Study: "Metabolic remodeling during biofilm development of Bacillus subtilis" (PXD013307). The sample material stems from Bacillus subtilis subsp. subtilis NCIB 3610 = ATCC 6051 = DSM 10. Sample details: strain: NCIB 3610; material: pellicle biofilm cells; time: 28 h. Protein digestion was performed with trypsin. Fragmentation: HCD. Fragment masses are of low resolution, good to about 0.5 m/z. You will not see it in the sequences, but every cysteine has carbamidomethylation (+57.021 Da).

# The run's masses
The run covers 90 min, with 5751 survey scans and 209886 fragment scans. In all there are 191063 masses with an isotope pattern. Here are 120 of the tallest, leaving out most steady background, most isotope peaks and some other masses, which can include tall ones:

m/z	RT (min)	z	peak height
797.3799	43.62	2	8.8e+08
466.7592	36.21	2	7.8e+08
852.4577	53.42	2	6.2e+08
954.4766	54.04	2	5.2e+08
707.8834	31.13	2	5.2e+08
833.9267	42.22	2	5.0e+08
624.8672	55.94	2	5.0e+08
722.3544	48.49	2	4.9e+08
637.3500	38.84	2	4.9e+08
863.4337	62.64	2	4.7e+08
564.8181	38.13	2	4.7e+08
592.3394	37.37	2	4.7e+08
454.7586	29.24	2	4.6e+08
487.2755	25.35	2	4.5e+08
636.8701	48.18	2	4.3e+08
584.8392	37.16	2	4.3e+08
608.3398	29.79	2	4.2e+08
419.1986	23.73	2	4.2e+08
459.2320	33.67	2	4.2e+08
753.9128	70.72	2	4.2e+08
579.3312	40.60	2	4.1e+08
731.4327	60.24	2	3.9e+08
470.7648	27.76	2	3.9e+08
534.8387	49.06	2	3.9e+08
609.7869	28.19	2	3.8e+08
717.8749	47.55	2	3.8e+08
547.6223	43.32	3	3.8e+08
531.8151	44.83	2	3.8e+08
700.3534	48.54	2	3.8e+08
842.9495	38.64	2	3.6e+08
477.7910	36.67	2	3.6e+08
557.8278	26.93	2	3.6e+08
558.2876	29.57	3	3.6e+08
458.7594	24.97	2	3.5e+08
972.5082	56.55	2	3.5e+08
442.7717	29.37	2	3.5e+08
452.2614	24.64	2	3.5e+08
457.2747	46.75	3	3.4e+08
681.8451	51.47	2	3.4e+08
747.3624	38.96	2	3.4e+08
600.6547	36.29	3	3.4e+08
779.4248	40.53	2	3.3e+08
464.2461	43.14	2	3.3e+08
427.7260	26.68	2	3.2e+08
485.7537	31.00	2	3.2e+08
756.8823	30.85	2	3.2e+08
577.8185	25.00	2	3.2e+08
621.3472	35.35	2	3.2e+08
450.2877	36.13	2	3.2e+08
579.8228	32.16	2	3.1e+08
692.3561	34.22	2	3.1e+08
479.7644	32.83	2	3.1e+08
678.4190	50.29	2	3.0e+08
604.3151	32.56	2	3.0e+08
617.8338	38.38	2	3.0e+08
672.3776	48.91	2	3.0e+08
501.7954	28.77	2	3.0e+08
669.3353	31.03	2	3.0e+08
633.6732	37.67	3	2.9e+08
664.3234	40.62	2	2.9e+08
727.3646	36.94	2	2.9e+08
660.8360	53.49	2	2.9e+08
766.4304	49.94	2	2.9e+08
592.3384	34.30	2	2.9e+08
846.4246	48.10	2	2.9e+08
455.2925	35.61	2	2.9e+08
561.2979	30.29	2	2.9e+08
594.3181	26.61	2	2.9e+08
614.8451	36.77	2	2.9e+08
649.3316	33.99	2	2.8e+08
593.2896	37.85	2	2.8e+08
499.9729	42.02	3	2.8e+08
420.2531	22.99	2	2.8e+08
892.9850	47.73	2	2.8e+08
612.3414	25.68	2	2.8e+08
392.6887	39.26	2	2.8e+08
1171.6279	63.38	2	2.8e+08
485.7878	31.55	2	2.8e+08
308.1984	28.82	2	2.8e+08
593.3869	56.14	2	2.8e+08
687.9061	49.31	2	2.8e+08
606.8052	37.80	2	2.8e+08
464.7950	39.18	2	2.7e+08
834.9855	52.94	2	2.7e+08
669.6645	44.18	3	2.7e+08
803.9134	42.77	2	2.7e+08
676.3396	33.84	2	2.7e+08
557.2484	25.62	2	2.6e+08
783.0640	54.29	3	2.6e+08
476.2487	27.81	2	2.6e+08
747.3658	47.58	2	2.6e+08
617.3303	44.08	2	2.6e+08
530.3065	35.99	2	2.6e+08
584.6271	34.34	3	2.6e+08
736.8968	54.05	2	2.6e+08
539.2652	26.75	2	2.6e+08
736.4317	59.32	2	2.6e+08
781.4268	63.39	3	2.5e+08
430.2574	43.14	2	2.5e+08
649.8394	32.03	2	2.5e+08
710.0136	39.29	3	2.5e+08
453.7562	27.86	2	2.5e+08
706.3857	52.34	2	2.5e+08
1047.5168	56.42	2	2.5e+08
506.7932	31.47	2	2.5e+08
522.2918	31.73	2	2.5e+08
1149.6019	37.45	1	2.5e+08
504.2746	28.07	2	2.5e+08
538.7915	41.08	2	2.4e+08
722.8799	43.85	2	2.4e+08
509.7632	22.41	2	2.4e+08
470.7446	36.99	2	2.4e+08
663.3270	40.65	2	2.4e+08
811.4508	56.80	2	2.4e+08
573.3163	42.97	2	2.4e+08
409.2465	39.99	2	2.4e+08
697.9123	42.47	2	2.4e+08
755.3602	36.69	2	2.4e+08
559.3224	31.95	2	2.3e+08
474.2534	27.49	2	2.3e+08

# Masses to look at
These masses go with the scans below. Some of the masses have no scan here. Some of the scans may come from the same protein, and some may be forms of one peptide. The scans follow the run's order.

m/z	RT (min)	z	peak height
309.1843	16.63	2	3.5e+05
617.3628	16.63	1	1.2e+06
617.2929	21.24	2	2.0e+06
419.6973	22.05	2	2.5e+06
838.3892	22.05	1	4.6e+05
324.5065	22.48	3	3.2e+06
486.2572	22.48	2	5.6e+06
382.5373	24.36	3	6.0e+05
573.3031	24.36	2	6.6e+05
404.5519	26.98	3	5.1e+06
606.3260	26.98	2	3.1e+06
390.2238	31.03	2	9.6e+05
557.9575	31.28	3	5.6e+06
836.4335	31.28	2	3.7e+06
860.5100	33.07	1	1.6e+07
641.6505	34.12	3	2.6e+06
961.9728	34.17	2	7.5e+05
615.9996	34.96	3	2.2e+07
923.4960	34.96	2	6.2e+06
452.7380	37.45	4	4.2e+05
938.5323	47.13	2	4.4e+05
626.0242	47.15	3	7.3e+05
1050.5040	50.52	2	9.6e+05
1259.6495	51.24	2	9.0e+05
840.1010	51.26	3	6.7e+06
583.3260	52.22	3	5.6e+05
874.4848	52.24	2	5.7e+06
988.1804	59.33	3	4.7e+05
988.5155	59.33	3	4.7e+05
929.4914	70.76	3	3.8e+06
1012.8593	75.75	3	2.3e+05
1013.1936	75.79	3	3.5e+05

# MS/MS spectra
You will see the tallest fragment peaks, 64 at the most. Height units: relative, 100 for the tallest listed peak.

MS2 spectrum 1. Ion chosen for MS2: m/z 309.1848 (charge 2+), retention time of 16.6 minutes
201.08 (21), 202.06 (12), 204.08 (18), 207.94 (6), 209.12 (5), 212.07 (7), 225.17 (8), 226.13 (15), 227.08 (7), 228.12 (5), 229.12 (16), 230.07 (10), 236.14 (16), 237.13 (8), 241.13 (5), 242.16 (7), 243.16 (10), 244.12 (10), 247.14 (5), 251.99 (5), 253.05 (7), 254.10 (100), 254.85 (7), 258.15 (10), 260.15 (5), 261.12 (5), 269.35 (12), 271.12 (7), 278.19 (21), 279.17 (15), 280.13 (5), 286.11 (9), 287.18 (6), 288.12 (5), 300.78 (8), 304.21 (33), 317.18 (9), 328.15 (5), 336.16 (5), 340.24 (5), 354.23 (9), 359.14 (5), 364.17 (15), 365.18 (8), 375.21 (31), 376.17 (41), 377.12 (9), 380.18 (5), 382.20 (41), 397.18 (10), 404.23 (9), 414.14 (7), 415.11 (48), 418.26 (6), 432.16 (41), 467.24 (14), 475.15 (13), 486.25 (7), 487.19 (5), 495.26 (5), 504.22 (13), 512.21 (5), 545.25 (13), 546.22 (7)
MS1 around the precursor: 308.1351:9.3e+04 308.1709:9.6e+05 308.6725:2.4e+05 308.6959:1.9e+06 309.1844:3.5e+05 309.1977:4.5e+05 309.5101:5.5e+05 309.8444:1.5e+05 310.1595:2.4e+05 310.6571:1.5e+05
Proposed peptide: AAASLGK
Estimated confidence: good
Protein: Probable butyrate kinase (buk, P54532)
Fragment ions:
204.08  y2
317.18  y3
404.23  y4
414.14  b5
475.15  y5

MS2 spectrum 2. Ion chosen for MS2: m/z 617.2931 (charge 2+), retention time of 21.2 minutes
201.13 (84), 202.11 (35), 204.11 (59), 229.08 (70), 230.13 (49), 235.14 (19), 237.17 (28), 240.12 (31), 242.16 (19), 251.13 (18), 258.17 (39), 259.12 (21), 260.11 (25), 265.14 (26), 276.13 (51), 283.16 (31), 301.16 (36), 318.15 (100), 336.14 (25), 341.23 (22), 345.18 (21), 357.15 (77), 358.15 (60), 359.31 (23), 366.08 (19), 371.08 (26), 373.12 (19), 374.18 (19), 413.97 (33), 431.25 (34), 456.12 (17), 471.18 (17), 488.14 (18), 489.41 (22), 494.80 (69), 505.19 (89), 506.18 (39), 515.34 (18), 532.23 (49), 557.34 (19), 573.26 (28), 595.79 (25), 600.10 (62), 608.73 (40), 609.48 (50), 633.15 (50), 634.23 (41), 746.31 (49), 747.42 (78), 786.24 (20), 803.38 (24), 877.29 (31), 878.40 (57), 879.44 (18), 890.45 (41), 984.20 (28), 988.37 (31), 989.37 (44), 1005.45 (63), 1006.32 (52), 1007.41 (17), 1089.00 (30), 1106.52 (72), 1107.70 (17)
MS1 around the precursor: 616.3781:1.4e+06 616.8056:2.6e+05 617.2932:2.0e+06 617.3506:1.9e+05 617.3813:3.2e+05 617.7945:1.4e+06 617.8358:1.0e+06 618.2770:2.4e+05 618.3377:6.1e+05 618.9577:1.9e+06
Proposed peptide: VEQMIQGGDEK
Estimated confidence: firm
Protein: Probable butyrate kinase (buk, P54532)
Fragment ions:
201.13  a2
229.08  b2
276.13  y2
357.15  b3
373.12  y3-H2O
471.18  b4-NH3
488.14  b4
505.19  y5
506.18  y5 13C
573.26  a5
633.15  y6
746.31  y7
786.24  b7
877.29  y8
1005.45  y9

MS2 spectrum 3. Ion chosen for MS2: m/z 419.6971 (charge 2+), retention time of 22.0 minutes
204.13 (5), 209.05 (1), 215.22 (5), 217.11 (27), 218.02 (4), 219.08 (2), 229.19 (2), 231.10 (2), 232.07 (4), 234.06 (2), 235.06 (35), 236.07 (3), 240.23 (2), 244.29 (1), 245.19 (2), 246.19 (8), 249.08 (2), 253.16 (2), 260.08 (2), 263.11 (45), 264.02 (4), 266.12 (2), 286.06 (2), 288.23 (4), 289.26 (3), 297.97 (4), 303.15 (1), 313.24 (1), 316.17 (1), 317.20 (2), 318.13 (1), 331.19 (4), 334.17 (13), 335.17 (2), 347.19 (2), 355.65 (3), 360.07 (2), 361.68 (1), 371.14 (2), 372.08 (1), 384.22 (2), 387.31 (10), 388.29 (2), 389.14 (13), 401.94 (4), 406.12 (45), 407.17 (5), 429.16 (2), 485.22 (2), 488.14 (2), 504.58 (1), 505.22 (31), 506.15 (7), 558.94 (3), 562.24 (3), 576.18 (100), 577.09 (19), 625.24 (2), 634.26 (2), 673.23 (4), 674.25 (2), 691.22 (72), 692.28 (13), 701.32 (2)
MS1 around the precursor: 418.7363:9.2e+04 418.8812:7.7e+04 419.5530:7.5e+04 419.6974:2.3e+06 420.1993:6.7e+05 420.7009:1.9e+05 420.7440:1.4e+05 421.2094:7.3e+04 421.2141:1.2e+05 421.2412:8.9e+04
Proposed peptide: FDAVCAR
Estimated confidence: firm
Protein: Probable butyrate kinase (buk, P54532)
Fragment ions:
229.19  y2-NH3
235.06  a2
246.19  y2
263.11  b2
334.17  b3
389.14  y3-NH3
406.12  y3
407.17  y3 13C
505.22  y4
506.15  y4 13C
576.18  y5
577.09  y5 13C
673.23  y6-H2O
691.22  y6
692.28  y6 13C

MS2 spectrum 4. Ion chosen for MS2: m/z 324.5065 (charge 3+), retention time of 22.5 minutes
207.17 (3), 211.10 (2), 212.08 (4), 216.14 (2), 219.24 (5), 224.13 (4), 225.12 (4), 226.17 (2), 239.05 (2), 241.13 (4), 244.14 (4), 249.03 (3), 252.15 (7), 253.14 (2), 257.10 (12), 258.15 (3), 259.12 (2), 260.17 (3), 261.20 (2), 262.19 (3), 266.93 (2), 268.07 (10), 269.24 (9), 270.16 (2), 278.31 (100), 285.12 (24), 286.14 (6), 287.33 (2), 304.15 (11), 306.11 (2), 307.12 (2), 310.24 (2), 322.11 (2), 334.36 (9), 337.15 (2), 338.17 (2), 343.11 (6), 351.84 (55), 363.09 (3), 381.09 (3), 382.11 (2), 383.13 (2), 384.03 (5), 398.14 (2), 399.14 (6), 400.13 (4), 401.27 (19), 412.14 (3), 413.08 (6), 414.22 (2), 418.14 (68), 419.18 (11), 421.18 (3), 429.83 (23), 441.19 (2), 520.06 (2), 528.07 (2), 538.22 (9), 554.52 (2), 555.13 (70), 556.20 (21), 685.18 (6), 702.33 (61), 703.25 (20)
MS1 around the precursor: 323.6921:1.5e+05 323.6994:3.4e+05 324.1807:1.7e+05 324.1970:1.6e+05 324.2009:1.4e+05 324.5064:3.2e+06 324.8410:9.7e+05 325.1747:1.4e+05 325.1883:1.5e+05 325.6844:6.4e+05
Proposed peptide: IGVFHNER
Estimated confidence: firm
Protein: Probable butyrate kinase (buk, P54532)
Fragment ions:
268.07  y6+++
278.31  y4++
304.15  y2
351.84  y5++
401.27  y6++
418.14  y3
419.18  y3 13C
429.83  y7++
538.22  y4-NH3
555.13  y4
556.20  y4 13C
702.33  y5
703.25  y5 13C

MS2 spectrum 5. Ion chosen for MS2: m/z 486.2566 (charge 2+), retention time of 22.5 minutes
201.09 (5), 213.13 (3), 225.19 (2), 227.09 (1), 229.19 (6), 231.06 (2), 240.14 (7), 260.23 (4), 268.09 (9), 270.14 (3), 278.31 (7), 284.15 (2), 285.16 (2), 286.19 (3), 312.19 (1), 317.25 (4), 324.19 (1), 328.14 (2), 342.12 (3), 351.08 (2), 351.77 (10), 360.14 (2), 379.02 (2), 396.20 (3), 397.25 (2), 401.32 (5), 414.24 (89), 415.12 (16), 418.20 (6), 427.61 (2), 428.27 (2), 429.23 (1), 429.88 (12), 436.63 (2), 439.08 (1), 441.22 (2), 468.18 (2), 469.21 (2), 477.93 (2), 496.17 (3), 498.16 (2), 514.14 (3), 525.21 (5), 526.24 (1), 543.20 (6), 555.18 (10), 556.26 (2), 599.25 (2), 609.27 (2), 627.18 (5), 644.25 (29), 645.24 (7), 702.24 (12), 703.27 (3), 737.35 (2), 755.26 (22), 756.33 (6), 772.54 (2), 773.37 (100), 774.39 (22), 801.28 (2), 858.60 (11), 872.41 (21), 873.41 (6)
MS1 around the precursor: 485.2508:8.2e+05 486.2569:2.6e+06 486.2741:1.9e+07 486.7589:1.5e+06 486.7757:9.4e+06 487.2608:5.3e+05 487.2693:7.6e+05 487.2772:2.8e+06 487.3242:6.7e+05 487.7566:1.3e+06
Same neutral mass as scan 4, in a different charge state and at about the same time. Shared peaks include scan 4's y3, y4, y5, y5++ and y7++.
Proposed peptide: IGVFHNER
Estimated confidence: good
Protein: Probable butyrate kinase (buk, P54532)
Fragment ions:
270.14  b3
286.19  y2-H2O
351.77  y5++
418.20  y3
429.88  y7++
555.18  y4
556.26  y4 13C
702.24  y5
703.27  y5 13C
801.28  y6
858.60  y7

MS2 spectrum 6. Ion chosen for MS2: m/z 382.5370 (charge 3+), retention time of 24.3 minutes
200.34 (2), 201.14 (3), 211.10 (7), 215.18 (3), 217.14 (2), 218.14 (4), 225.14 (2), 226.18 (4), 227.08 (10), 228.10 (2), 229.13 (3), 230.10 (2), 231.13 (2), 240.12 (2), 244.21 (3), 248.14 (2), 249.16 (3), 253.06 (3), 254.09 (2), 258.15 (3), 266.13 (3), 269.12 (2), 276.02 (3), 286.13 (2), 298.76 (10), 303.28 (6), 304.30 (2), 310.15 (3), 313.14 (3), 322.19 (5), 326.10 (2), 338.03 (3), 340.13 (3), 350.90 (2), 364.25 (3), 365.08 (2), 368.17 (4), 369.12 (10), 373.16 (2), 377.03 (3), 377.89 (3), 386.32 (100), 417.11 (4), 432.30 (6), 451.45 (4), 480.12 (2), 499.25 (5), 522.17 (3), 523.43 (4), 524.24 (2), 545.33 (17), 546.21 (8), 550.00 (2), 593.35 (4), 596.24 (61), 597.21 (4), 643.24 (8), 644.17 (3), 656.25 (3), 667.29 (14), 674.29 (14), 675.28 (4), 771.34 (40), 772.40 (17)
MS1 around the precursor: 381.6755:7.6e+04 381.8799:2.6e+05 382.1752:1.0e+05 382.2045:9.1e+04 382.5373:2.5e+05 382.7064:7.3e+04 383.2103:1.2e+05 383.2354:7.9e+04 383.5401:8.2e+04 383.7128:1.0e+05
Proposed peptide: VSGMPEIERK
Estimated confidence: firm
Protein: Probable butyrate kinase (buk, P54532)
Fragment ions:
244.21  b3
303.28  y2
386.32  y6++
432.30  y3
545.33  y4
546.21  y4 13C
674.29  y5
675.28  y5 13C
771.34  y6
772.40  y6 13C

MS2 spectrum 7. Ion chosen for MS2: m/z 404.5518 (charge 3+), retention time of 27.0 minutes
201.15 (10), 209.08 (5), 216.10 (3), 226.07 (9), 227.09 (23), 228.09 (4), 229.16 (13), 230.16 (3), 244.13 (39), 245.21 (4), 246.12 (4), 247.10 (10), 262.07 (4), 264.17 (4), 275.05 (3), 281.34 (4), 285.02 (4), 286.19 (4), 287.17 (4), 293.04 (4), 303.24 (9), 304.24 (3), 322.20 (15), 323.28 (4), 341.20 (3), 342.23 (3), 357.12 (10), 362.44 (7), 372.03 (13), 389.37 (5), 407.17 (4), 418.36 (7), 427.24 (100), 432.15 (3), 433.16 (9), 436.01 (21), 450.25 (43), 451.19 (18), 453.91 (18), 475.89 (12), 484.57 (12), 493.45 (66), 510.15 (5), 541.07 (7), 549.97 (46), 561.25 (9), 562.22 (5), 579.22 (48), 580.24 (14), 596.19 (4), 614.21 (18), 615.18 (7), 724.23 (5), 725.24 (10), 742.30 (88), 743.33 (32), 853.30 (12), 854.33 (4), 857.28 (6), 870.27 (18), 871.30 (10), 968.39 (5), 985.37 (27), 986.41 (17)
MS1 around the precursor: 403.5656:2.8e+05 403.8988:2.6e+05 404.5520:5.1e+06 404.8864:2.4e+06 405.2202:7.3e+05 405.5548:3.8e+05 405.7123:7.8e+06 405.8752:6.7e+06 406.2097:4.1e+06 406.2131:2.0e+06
Proposed peptide: IIDQYEFRK
Estimated confidence: firm
Protein: Probable butyrate kinase (buk, P54532)
Fragment ions:
209.08  b2-H2O
227.09  b2
286.19  y2-NH3
303.24  y2
342.23  b3
372.03  y5++
432.15  y3-H2O
433.16  y3-NH3
436.01  y6++
450.25  y3
493.45  y7++
549.97  y8++
561.25  y4-H2O
579.22  y4
580.24  y4 13C
725.24  y5-NH3
742.30  y5
743.33  y5 13C
853.30  y6-NH3
854.33  y6-NH3 13C
870.27  y6
871.30  y6 13C
968.39  y7-NH3
985.37  y7
986.41  y7 13C

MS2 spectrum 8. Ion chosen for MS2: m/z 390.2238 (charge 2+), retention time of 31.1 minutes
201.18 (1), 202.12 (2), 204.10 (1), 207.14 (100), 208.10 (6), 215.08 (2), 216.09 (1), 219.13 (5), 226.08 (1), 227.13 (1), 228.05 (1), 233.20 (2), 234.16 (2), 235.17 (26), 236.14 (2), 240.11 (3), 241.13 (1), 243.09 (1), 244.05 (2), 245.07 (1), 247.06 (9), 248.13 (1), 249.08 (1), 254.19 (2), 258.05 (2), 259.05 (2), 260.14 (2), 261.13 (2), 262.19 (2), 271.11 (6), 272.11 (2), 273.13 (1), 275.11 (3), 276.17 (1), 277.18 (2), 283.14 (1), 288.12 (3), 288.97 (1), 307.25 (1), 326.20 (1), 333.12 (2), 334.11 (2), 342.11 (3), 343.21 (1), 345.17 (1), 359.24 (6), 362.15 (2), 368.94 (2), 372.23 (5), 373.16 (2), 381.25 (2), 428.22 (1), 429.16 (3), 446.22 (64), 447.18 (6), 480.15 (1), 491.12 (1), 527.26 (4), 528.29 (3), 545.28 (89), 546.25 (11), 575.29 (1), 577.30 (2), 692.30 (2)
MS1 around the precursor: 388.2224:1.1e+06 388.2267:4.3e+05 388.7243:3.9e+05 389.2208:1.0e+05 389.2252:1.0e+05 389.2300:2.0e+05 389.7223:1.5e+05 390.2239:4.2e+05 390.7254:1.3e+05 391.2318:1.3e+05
Proposed peptide: SFVSAIR
Estimated confidence: firm
Protein: Probable butyrate kinase (buk, P54532)
Fragment ions:
207.14  a2
235.17  b2
271.11  y2-NH3
288.12  y2
334.11  b3
342.11  y3-NH3
359.24  y3
429.16  y4-NH3
446.22  y4
447.18  y4 13C
527.26  y5-H2O
545.28  y5
546.25  y5 13C
692.30  y6

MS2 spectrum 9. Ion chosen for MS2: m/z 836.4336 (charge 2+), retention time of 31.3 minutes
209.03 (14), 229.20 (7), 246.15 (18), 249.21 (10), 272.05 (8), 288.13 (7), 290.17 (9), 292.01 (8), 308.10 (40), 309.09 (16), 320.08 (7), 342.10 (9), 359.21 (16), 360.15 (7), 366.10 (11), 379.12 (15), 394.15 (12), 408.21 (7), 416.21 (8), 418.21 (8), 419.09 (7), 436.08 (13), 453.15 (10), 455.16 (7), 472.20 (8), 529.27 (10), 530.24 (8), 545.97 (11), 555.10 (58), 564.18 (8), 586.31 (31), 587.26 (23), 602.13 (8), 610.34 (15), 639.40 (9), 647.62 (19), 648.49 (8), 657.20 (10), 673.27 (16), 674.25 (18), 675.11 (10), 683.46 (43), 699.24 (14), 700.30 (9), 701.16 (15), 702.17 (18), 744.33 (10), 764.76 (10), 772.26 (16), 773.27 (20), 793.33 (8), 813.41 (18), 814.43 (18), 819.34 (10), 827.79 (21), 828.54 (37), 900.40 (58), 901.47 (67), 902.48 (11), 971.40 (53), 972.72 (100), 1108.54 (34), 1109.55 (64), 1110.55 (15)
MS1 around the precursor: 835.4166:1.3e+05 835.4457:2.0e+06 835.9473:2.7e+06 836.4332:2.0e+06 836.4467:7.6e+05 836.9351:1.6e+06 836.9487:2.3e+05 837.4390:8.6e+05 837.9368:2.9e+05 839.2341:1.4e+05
Proposed peptide: SGYAGQHASNLGGIIAR
Estimated confidence: firm
Protein: Probable butyrate kinase (buk, P54532)
Fragment ions:
229.20  y2-NH3
246.15  y2
308.10  b3
342.10  y3-NH3
359.21  y3
379.12  b4
408.21  a5
418.21  b5-H2O
436.08  b5
455.16  y4-NH3
472.20  y4
529.27  y5
555.10  y11++
564.18  b6
586.31  y6
657.20  b14++
673.27  a7
699.24  y7
701.16  b7
772.26  b8
793.33  y16++
813.41  y8
900.40  y9
971.40  y10
1108.54  y11

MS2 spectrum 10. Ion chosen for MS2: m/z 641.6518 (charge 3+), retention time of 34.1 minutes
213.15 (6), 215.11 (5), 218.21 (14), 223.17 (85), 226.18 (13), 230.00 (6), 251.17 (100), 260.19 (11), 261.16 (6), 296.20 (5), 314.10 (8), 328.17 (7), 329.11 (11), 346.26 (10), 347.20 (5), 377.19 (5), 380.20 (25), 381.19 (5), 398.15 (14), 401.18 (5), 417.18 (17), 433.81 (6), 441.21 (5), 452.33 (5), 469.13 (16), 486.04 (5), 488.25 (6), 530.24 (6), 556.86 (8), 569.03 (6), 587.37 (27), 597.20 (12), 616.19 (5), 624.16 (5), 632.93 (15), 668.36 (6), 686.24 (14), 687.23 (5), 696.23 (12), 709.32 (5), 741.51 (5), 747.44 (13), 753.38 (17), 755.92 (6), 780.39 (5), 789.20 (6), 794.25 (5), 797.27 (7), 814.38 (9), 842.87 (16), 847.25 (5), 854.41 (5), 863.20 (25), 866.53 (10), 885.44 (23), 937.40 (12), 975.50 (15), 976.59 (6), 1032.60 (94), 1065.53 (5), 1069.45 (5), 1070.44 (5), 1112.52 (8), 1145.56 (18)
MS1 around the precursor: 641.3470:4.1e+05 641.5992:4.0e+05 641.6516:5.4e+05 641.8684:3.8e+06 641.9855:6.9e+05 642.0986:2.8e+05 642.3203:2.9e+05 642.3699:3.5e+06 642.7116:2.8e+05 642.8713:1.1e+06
Proposed peptide: VVDVNNGLHGEGPFSPER
Estimated confidence: good
Protein: Probable butyrate kinase (buk, P54532)
Fragment ions:
296.20  b3-H2O
314.10  b3
401.18  y3
556.86  y10++
587.37  b12-H2O++
632.93  y12-H2O++
755.92  y14++
863.20  y16++
975.50  y9
976.59  y9 13C
1112.52  y10

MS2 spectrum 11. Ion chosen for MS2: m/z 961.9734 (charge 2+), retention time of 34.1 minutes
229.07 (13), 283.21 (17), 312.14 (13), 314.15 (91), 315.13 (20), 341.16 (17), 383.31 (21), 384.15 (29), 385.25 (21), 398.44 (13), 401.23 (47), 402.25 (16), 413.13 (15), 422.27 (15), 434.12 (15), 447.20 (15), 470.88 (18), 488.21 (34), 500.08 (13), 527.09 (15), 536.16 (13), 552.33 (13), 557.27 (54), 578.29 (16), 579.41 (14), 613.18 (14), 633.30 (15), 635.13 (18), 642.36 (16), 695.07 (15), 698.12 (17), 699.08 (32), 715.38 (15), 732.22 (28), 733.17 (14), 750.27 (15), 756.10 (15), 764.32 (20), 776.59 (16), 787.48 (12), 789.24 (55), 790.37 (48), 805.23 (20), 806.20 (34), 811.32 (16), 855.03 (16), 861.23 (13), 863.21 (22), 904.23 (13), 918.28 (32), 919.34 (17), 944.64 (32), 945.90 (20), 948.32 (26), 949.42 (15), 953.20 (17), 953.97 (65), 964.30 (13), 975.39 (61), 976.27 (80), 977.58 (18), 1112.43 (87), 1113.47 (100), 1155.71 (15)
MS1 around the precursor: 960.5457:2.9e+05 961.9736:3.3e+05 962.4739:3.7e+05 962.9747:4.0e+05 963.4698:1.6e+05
Same neutral mass as scan 10, at another charge and at about the same time. Recurring here: scan 10's b3, y3, y9 and y10.
Proposed peptide: VVDVNNGLHGEGPFSPER
Estimated confidence: firm
Protein: Probable butyrate kinase (buk, P54532)
Fragment ions:
314.15  b3
384.15  y3-NH3
401.23  y3
402.25  y3 13C
413.13  b4
488.21  y4
527.09  b5
613.18  a6 or y11++
635.13  y5
698.12  b7
699.08  y13++
732.22  y6
733.17  y6 13C
789.24  y7
811.32  b8
918.28  y8
919.34  y8 13C
948.32  b9
949.42  b9 13C
953.20  precursor-H2O++
975.39  y9
1112.43  y10

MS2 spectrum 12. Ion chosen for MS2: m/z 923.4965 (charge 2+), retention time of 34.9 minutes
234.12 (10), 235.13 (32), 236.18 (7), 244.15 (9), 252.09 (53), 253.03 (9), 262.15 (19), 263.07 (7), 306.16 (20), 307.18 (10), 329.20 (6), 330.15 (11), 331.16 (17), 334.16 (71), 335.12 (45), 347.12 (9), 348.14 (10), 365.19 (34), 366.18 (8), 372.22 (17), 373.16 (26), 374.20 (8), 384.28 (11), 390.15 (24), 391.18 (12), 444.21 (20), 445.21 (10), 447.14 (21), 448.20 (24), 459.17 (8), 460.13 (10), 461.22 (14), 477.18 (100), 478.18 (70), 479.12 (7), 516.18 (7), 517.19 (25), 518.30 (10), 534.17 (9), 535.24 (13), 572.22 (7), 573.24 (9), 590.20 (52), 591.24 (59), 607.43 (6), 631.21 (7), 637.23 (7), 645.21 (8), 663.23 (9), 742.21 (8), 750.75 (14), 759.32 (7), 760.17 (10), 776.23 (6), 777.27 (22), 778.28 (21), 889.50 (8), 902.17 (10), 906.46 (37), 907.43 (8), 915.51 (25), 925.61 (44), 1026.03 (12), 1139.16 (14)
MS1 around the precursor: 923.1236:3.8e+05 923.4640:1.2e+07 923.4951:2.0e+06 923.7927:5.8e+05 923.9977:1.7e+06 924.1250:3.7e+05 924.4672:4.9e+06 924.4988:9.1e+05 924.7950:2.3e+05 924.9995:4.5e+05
Proposed peptide: NHILETLHEQGINISK
Estimated confidence: firm
Protein: Probable butyrate kinase (buk, P54532)
Fragment ions:
234.12  y2 or b2-H2O
235.13  b2-NH3
252.09  b2
329.20  y3-H2O
330.15  y3-NH3
347.12  y3 or b3-H2O
348.14  b3-NH3
365.19  b3
366.18  b3 13C
444.21  y4-NH3
460.13  b4-H2O
461.22  y4 or b4-NH3
590.20  b5-NH3
607.43  b5
631.21  y6
759.32  y7

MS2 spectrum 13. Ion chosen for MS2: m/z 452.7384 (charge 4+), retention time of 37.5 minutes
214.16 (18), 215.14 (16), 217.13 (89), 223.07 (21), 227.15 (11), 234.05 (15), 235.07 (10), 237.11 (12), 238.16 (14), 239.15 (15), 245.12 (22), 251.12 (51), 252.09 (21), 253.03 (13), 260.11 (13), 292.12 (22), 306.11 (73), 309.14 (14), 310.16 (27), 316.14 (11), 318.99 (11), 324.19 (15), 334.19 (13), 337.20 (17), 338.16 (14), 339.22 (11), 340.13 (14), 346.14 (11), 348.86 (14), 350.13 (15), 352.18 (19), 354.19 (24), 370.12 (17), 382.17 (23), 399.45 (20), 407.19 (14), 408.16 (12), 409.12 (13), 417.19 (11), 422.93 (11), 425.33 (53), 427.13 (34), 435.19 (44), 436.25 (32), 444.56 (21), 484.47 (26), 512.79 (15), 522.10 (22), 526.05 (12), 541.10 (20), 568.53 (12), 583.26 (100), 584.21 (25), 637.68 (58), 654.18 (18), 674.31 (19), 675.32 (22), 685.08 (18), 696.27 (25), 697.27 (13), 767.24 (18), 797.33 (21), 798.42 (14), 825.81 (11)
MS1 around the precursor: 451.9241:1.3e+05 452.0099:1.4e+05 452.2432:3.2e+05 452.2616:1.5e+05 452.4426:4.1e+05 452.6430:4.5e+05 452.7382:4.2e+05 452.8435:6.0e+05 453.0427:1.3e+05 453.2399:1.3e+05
Proposed peptide: MIITHMGGGITIGVHDR
Estimated confidence: firm
Protein: Probable butyrate kinase (buk, P54532)
Fragment ions:
217.13  a2
245.12  b2
340.13  b3-H2O
409.12  y3-H2O
427.13  y3
484.47  y9++ or y14+++
512.79  y10++
583.26  y5
584.21  y5 13C
675.32  y13++
696.27  y6
697.27  y6 13C
797.33  y7
798.42  y7 13C

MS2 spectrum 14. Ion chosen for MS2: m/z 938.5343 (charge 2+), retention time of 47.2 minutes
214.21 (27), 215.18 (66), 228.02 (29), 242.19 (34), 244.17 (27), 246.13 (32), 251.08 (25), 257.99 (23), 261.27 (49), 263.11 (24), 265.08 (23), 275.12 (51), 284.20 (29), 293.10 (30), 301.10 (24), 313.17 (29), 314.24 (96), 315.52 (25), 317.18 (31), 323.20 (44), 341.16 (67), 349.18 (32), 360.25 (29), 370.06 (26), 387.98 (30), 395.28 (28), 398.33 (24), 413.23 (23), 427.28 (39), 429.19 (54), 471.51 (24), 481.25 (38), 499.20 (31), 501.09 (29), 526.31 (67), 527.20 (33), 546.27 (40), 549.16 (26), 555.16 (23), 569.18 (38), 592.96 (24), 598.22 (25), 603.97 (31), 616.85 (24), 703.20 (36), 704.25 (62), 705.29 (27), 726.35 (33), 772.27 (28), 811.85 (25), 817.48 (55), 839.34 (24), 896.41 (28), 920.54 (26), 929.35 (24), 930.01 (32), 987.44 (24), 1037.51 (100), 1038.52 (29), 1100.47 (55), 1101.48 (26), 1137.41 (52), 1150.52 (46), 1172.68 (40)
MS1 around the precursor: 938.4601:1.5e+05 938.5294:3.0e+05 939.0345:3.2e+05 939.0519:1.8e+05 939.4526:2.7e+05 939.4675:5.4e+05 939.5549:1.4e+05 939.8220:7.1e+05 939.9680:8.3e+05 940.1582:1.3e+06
Proposed peptide: KLVGTGGLLGYLGTNDAVK
Estimated confidence: firm
Protein: Probable butyrate kinase (buk, P54532)
Fragment ions:
214.21  a2
242.19  b2
246.13  y2
313.17  a3
317.18  y3
323.20  b3-H2O
341.16  b3
398.33  b4
481.25  b5-H2O
499.20  b5
546.27  y5
704.25  y7
705.29  y7 13C
726.35  b8
817.48  y8
896.41  b10
929.35  precursor-H2O++
1037.51  y10
1038.52  y10 13C
1150.52  y11
1172.68  b12

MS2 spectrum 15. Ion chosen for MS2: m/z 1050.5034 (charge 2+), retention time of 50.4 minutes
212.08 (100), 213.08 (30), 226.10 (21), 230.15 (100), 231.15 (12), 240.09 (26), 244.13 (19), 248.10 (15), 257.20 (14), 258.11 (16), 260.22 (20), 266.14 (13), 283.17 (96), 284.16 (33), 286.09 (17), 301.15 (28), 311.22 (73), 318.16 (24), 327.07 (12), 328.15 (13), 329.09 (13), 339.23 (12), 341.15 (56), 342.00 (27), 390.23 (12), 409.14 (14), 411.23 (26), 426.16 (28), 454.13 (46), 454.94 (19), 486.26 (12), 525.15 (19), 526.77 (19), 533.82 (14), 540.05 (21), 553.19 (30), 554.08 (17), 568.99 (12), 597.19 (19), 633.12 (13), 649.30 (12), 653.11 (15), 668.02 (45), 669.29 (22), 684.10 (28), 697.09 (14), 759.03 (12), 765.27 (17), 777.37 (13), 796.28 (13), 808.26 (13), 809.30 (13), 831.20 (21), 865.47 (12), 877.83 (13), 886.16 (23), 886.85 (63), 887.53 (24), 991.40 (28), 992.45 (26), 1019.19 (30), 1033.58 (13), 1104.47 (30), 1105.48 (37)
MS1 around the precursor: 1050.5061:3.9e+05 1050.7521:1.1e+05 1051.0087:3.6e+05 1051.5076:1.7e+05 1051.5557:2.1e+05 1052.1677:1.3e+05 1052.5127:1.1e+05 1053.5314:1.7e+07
Proposed peptide: AGTVPAGDLVDLCFSGEYTK
Estimated confidence: firm
Protein: Probable butyrate kinase (buk, P54532)
Fragment ions:
212.08  b3-H2O
230.15  b3
248.10  y2
301.15  a4
311.22  b4-H2O
329.09  b4
411.23  y3
426.16  b5
597.19  y5
669.29  b8
886.85  y16++
991.40  y8
1104.47  y9

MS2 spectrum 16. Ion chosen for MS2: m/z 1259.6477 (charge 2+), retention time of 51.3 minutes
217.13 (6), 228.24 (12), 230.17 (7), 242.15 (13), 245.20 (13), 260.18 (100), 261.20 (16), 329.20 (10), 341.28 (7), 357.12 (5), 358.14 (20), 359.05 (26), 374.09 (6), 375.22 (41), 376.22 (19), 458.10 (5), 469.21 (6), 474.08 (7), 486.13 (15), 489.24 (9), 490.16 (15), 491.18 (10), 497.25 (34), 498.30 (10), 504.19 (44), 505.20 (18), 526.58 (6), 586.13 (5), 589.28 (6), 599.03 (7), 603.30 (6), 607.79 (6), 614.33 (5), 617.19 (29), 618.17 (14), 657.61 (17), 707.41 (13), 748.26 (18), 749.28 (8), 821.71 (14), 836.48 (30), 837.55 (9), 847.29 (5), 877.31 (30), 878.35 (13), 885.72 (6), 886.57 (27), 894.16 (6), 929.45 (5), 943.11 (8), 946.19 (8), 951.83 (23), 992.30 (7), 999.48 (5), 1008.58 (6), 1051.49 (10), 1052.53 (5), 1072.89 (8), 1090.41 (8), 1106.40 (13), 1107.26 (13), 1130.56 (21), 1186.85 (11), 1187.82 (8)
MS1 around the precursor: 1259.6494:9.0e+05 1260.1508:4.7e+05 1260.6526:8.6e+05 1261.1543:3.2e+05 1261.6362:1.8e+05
Proposed peptide: GGLLRPIEGGTYVVNDEMIEDLK
Estimated confidence: firm
Protein: Probable butyrate kinase (buk, P54532)
Fragment ions:
242.15  y2-H2O
260.18  y2
341.28  b4
357.12  y3-H2O
358.14  y3-NH3
375.22  y3
469.21  a5
486.13  y4-H2O
497.25  b5
498.30  b5 13C
504.19  y4
505.20  y4 13C
607.79  b12++
617.19  y5
618.17  y5 13C
707.41  b7
748.26  y6
749.28  y6 13C
836.48  b8
837.55  b8 13C
877.31  y7
878.35  y7 13C
992.30  y8
1051.49  b11
1052.53  b11 13C
1106.40  y9

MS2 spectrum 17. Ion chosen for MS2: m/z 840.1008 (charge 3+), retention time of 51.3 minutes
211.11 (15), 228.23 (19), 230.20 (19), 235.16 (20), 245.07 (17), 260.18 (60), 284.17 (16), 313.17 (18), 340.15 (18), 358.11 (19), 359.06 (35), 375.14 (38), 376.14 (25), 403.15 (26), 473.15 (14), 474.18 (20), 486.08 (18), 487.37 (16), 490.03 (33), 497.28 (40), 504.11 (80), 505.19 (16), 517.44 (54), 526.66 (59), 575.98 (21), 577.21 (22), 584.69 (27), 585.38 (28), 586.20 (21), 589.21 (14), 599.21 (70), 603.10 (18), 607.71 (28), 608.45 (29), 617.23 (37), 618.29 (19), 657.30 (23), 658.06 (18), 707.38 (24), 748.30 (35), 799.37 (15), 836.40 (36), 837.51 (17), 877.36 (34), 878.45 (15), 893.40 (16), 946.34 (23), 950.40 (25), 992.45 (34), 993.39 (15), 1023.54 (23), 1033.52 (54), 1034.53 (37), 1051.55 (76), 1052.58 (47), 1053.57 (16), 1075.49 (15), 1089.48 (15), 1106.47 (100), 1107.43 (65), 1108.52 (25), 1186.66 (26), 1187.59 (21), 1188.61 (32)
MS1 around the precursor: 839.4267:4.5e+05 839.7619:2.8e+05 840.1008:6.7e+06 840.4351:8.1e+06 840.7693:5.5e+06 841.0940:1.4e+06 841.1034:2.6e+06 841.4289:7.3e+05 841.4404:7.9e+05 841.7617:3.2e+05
Same neutral mass as scan 16, at another charge and at about the same time. Recurring here: scan 16's y2, y3, y4, y5, y6, y7, y8 and y9.
Proposed peptide: GGLLRPIEGGTYVVNDEMIEDLK
Estimated confidence: firm
Protein: Probable butyrate kinase (buk, P54532)
Fragment ions:
260.18  y2
313.17  a4
358.11  y3-NH3
375.14  y3
497.28  b5
504.11  y4
505.19  y4 13C
517.44  b11-H2O++
526.66  b11++
607.71  b12++
617.23  y5
618.29  y5 13C
657.30  b13++
707.38  b7
748.30  y6
836.40  b8
837.51  b8 13C
877.36  y7
878.45  y7 13C
893.40  b9
950.40  b10
992.45  y8
993.39  y8 13C
1033.52  b11-H2O
1034.53  b11-H2O 13C
1051.55  b11
1052.58  b11 13C
1089.48  y19++
1106.47  y9
1107.43  y9 13C
1186.66  b22++

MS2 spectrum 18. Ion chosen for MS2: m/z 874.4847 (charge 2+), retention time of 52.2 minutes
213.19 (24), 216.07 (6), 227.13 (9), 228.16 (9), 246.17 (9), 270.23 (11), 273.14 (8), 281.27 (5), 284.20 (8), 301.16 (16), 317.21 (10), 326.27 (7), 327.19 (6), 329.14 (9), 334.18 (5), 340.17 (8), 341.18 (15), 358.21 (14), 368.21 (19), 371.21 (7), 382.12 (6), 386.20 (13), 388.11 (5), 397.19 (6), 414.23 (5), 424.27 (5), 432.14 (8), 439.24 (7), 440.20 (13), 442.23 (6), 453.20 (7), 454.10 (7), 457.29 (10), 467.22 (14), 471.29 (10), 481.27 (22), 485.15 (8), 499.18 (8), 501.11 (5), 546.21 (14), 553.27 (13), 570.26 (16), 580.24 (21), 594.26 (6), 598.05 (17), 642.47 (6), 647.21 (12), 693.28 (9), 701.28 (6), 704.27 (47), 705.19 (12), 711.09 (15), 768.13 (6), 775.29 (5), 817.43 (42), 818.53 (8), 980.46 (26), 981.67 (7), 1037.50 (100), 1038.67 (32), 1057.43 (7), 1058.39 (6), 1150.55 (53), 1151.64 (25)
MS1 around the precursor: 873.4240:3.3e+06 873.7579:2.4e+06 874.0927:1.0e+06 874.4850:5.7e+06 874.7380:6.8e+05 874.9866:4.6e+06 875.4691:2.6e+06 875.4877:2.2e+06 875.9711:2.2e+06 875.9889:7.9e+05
Compared with scan 14, the neutral mass is about 128.10 Da lighter. The peaks in common include scan 14's y2, y3, y5, y7, y8, y10 and y11. Shifted by that mass: that scan's b3 to 213.19 (b2 here), b4 to 270.23 (b3 here), b5 to 371.21 (b4 here).
Proposed peptide: LVGTGGLLGYLGTNDAVK
Estimated confidence: firm
Protein: Probable butyrate kinase (buk, P54532)
Fragment ions:
213.19  b2
246.17  y2
270.23  b3
317.21  y3
371.21  b4
414.23  y4-H2O
432.14  y4
457.29  a6
467.22  b6-H2O
485.15  b6
546.21  y5
570.26  a7
580.24  b7-H2O
647.21  y6
693.28  b8-H2O
704.27  y7
705.19  y7 13C
817.43  y8
818.53  y8 13C
980.46  y9
1037.50  y10
1038.67  y10 13C
1150.55  y11
1151.64  y11 13C

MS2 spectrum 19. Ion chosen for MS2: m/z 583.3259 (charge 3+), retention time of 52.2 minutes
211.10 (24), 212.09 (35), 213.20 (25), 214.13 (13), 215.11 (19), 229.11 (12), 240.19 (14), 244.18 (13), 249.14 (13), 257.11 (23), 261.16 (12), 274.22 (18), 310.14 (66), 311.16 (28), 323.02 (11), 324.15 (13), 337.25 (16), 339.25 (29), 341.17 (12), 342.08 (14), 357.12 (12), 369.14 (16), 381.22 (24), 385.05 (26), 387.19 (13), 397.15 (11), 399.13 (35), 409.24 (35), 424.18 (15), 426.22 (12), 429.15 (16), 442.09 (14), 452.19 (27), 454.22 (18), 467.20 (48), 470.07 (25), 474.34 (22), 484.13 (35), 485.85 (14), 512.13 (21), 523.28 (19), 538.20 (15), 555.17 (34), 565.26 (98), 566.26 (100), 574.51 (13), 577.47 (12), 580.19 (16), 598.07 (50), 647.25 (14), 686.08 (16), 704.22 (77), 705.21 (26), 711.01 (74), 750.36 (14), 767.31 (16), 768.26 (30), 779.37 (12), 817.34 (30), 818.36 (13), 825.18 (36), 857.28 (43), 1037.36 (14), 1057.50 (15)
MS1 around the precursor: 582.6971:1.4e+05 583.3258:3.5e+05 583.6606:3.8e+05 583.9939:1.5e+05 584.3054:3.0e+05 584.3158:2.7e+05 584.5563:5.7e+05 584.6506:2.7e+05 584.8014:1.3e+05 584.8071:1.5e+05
The same neutral mass as scan 18, at another charge and at about the same time. Recurring here: scan 18's y6, y7, y8 and y10.
Proposed peptide: LVGTGGLLGYLGTNDAVK
Estimated confidence: good
Protein: Probable butyrate kinase (buk, P54532)
Fragment ions:
324.15  y6++
409.24  y8++
467.20  b6-H2O
577.47  precursor-H2O+++
580.19  b7-H2O
598.07  b7
647.25  y6
704.22  y7
705.21  y7 13C
768.26  b9 or y16++
817.34  y8
818.36  y8 13C
1037.36  y10

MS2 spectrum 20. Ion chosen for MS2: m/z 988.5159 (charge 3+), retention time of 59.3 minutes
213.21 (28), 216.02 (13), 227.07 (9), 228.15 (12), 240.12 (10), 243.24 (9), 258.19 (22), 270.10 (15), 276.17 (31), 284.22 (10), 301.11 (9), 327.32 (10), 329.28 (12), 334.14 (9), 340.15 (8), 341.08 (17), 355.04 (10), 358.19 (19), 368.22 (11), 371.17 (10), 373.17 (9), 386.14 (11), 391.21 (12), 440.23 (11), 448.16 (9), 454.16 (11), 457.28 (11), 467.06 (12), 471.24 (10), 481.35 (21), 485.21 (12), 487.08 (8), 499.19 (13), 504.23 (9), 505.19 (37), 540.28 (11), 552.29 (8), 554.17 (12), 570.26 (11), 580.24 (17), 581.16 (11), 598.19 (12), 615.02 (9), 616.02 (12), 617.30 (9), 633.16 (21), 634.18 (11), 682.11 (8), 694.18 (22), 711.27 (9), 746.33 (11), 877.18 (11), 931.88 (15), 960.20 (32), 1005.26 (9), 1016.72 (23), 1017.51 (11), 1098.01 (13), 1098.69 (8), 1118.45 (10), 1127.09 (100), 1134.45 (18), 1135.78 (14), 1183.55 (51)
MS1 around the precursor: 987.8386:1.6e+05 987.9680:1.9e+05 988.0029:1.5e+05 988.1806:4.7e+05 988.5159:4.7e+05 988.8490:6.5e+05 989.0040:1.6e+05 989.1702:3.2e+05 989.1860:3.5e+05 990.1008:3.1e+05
Proposed peptide: LVGTGGLLGYLGTNDAVKVEQMIQGGDEK at M+1
Estimated confidence: fair
Lower-ranked matches: LVGTGGLLGYLGTN(+0.98)DAVKVEQMIQGGDEK [speculative]
A deamidated peptide is hard to tell from a heavier isotope of the unmodified one.
Protein: Probable butyrate kinase (buk, P54532)
Fragment ions (top candidate):
213.21  b2
270.10  b3
276.17  y2
371.17  b4
373.17  y3-H2O
391.21  y3
448.16  y4
457.28  a6
485.21  b6
505.19  y5
617.30  y11++
633.16  y6
634.18  y6 13C
746.33  y7
931.88  y17++
960.20  y18++
1016.72  y19++
1098.01  y20++
1134.45  y10
1183.55  y22++

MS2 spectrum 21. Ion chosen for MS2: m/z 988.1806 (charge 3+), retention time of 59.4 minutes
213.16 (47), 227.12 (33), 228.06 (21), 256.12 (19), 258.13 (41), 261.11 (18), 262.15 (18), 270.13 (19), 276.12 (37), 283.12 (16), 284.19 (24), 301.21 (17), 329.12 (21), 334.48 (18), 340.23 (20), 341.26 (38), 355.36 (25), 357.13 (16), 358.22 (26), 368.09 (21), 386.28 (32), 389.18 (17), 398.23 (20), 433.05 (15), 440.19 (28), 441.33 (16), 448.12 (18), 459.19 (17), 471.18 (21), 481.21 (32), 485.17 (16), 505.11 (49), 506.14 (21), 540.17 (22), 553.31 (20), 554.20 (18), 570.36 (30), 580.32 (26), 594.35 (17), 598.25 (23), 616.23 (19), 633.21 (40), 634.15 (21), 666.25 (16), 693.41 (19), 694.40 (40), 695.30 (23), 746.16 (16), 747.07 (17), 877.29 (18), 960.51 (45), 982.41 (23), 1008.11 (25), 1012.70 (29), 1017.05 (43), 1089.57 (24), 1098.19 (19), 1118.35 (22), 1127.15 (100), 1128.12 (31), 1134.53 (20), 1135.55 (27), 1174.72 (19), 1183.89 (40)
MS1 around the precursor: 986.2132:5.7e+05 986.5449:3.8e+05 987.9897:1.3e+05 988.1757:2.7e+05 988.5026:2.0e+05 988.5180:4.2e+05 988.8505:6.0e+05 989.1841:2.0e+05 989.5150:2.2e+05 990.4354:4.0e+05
Relative to scan 18, this peptide measures about 1214.57 Da heavier. Shared peaks include that scan's b2, b3 and b6.
Proposed peptide: LVGTGGLLGYLGTNDAVKVEQMIQGGDEK
Estimated confidence: good
Protein: Probable butyrate kinase (buk, P54532)
Fragment ions:
213.16  b2
270.13  b3
276.12  y2
448.12  y4
485.17  b6
505.11  y5
506.14  y5 13C
580.32  b7-H2O
598.25  b7
616.23  y6-NH3
633.21  y6
634.15  y6 13C
693.41  b8-H2O
746.16  y7
877.29  y8
982.41  precursor-H2O+++
1098.19  y20++
1134.53  y10

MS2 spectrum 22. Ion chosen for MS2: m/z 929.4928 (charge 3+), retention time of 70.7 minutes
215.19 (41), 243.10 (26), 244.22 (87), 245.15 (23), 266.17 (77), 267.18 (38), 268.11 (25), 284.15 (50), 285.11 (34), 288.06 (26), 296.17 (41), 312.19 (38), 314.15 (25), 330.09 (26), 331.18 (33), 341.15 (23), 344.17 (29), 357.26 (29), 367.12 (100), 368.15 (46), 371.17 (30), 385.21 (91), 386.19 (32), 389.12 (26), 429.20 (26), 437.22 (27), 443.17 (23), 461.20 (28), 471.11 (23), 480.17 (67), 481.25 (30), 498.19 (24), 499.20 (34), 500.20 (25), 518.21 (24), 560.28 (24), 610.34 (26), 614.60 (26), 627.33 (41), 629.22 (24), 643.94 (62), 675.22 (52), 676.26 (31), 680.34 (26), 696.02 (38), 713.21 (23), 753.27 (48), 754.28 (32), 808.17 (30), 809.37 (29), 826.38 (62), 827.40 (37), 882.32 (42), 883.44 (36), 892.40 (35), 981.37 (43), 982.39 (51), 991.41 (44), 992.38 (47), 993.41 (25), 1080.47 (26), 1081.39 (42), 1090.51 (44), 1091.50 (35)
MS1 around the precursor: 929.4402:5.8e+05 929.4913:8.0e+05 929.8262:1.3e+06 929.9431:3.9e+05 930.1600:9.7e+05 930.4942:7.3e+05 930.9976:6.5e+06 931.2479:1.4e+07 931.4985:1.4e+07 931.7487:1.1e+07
Proposed peptide: EIADGLNIPSYIVDPVVVDEMSVLAK
Estimated confidence: good
Protein: Probable butyrate kinase (buk, P54532)
Fragment ions:
215.19  a2 or b4++
243.10  b2
314.15  b3
331.18  y3
357.26  b7++
389.12  y7++
429.20  b4
713.21  b7
826.38  b8
827.40  b8 13C
892.40  y8
981.37  y18++
991.41  y9
1090.51  y10
1091.50  y10 13C

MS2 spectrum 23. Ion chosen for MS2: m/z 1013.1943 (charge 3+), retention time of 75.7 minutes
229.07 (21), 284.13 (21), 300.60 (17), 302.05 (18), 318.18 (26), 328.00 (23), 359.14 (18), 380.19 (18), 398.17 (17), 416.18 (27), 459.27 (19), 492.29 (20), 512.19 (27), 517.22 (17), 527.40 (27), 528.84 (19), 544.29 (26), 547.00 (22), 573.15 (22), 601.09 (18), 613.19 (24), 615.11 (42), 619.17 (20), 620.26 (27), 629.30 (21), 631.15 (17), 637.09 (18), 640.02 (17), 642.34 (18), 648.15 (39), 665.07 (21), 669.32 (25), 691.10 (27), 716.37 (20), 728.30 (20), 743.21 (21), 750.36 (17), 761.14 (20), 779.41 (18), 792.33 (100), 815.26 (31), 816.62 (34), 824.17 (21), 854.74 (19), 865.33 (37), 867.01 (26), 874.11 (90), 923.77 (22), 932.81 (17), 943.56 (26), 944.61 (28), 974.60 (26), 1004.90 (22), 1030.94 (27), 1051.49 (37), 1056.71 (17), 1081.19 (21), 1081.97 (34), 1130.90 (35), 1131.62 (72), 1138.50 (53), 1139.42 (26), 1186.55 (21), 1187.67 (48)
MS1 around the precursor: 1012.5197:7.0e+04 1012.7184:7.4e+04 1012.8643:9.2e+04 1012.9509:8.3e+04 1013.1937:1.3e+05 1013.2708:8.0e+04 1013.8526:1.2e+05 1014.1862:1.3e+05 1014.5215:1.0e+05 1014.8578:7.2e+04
Proposed peptide: SYIDWISDVLVYPGENELQSLAQGALR at M+1
Estimated confidence: tentative
Lower-ranked matches: SYIDWISDVLVYPGEN(+0.98)ELQSLAQGALR [tentative]
A deamidated peptide is hard to tell from a heavier isotope of the unmodified one.
Protein: Probable butyrate kinase (buk, P54532)
Fragment ions (top candidate):
359.14  y3
398.17  y4-H2O
416.18  y4
528.84  y10++
544.29  y5
615.11  y6
665.07  b5
728.30  y7
743.21  y14++
792.33  y15++
815.26  y8
865.33  b7
943.56  y9
1056.71  y10
1186.55  y22++

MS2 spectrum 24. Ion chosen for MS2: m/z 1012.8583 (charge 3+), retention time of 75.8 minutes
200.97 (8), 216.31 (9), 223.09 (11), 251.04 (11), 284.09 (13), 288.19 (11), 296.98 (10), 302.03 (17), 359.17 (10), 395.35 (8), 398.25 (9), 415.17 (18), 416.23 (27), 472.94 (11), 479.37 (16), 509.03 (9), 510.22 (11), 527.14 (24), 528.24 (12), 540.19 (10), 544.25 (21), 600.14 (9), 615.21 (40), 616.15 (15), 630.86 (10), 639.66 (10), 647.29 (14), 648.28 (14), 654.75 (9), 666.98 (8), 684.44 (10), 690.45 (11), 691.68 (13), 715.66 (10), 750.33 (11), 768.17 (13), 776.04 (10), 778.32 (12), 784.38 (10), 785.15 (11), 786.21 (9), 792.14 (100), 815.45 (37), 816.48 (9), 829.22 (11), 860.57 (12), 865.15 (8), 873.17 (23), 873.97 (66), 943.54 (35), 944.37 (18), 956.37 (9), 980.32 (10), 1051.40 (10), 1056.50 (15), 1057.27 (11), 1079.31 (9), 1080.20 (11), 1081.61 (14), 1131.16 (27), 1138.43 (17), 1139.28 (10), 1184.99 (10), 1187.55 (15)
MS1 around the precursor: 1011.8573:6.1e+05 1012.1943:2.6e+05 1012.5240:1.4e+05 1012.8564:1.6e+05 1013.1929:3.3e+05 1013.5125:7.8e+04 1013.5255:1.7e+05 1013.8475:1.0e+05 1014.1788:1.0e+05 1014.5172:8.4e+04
Proposed peptide: SYIDWISDVLVYPGENELQSLAQGALR
Estimated confidence: good
Protein: Probable butyrate kinase (buk, P54532)
Fragment ions:
223.09  a2
251.04  b2
288.19  y2
359.17  y3
398.25  y4-H2O
416.23  y4
544.25  y5
615.21  y6
616.15  y6 13C
647.29  b5-H2O
750.33  a6
778.32  b6
792.14  y15++
815.45  y8
816.48  y8 13C
860.57  b15-H2O++
943.54  y9
944.37  y9 13C
980.32  b8
1056.50  y10

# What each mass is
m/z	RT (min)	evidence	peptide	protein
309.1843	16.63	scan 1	AAASLGK	buk
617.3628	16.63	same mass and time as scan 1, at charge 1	AAASLGK	buk
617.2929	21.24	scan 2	VEQMIQGGDEK	buk
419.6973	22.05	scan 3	FDAVCAR	buk
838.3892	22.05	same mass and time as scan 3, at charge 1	FDAVCAR	buk
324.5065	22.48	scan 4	IGVFHNER	buk
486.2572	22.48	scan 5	IGVFHNER	buk
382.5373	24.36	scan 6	VSGMPEIERK	buk
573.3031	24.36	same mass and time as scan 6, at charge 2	VSGMPEIERK	buk
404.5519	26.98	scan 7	IIDQYEFRK	buk
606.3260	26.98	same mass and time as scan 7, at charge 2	IIDQYEFRK	buk
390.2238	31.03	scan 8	SFVSAIR	buk
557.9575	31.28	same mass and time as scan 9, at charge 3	SGYAGQHASNLGGIIAR	buk
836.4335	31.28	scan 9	SGYAGQHASNLGGIIAR	buk
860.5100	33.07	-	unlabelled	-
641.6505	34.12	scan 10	VVDVNNGLHGEGPFSPER	buk
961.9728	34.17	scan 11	VVDVNNGLHGEGPFSPER	buk
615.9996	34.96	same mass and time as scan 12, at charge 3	NHILETLHEQGINISK	buk
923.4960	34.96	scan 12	NHILETLHEQGINISK	buk
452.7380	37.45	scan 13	MIITHMGGGITIGVHDR	buk
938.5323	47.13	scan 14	KLVGTGGLLGYLGTNDAVK	buk
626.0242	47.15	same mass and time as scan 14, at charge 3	KLVGTGGLLGYLGTNDAVK	buk
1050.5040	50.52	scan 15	AGTVPAGDLVDLCFSGEYTK	buk
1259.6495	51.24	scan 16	GGLLRPIEGGTYVVNDEMIEDLK	buk
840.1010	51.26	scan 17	GGLLRPIEGGTYVVNDEMIEDLK	buk
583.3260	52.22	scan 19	LVGTGGLLGYLGTNDAVK	buk
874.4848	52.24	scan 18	LVGTGGLLGYLGTNDAVK	buk
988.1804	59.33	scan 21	LVGTGGLLGYLGTNDAVKVEQMIQGGDEK	buk
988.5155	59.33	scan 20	LVGTGGLLGYLGTNDAVKVEQMIQGGDEK at M+1 (uncertain)	buk
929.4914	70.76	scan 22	EIADGLNIPSYIVDPVVVDEMSVLAK	buk
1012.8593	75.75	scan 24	SYIDWISDVLVYPGENELQSLAQGALR	buk
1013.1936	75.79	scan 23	SYIDWISDVLVYPGENELQSLAQGALR at M+1 (uncertain)	buk

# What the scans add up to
- Scans 1, 2, 3, 4, 5, 6, 7, 8, 9, 10, 11, 12, 13, 14, 15, 16, 17, 18, 19, 20, 21, 22, 23 and 24: 18 peptides of Probable butyrate kinase (buk, P54532). These scans cover residues 22-29, 49-156, 171-177, 184-200, 203-240, 246-275 and 316-349 of its 363 residues.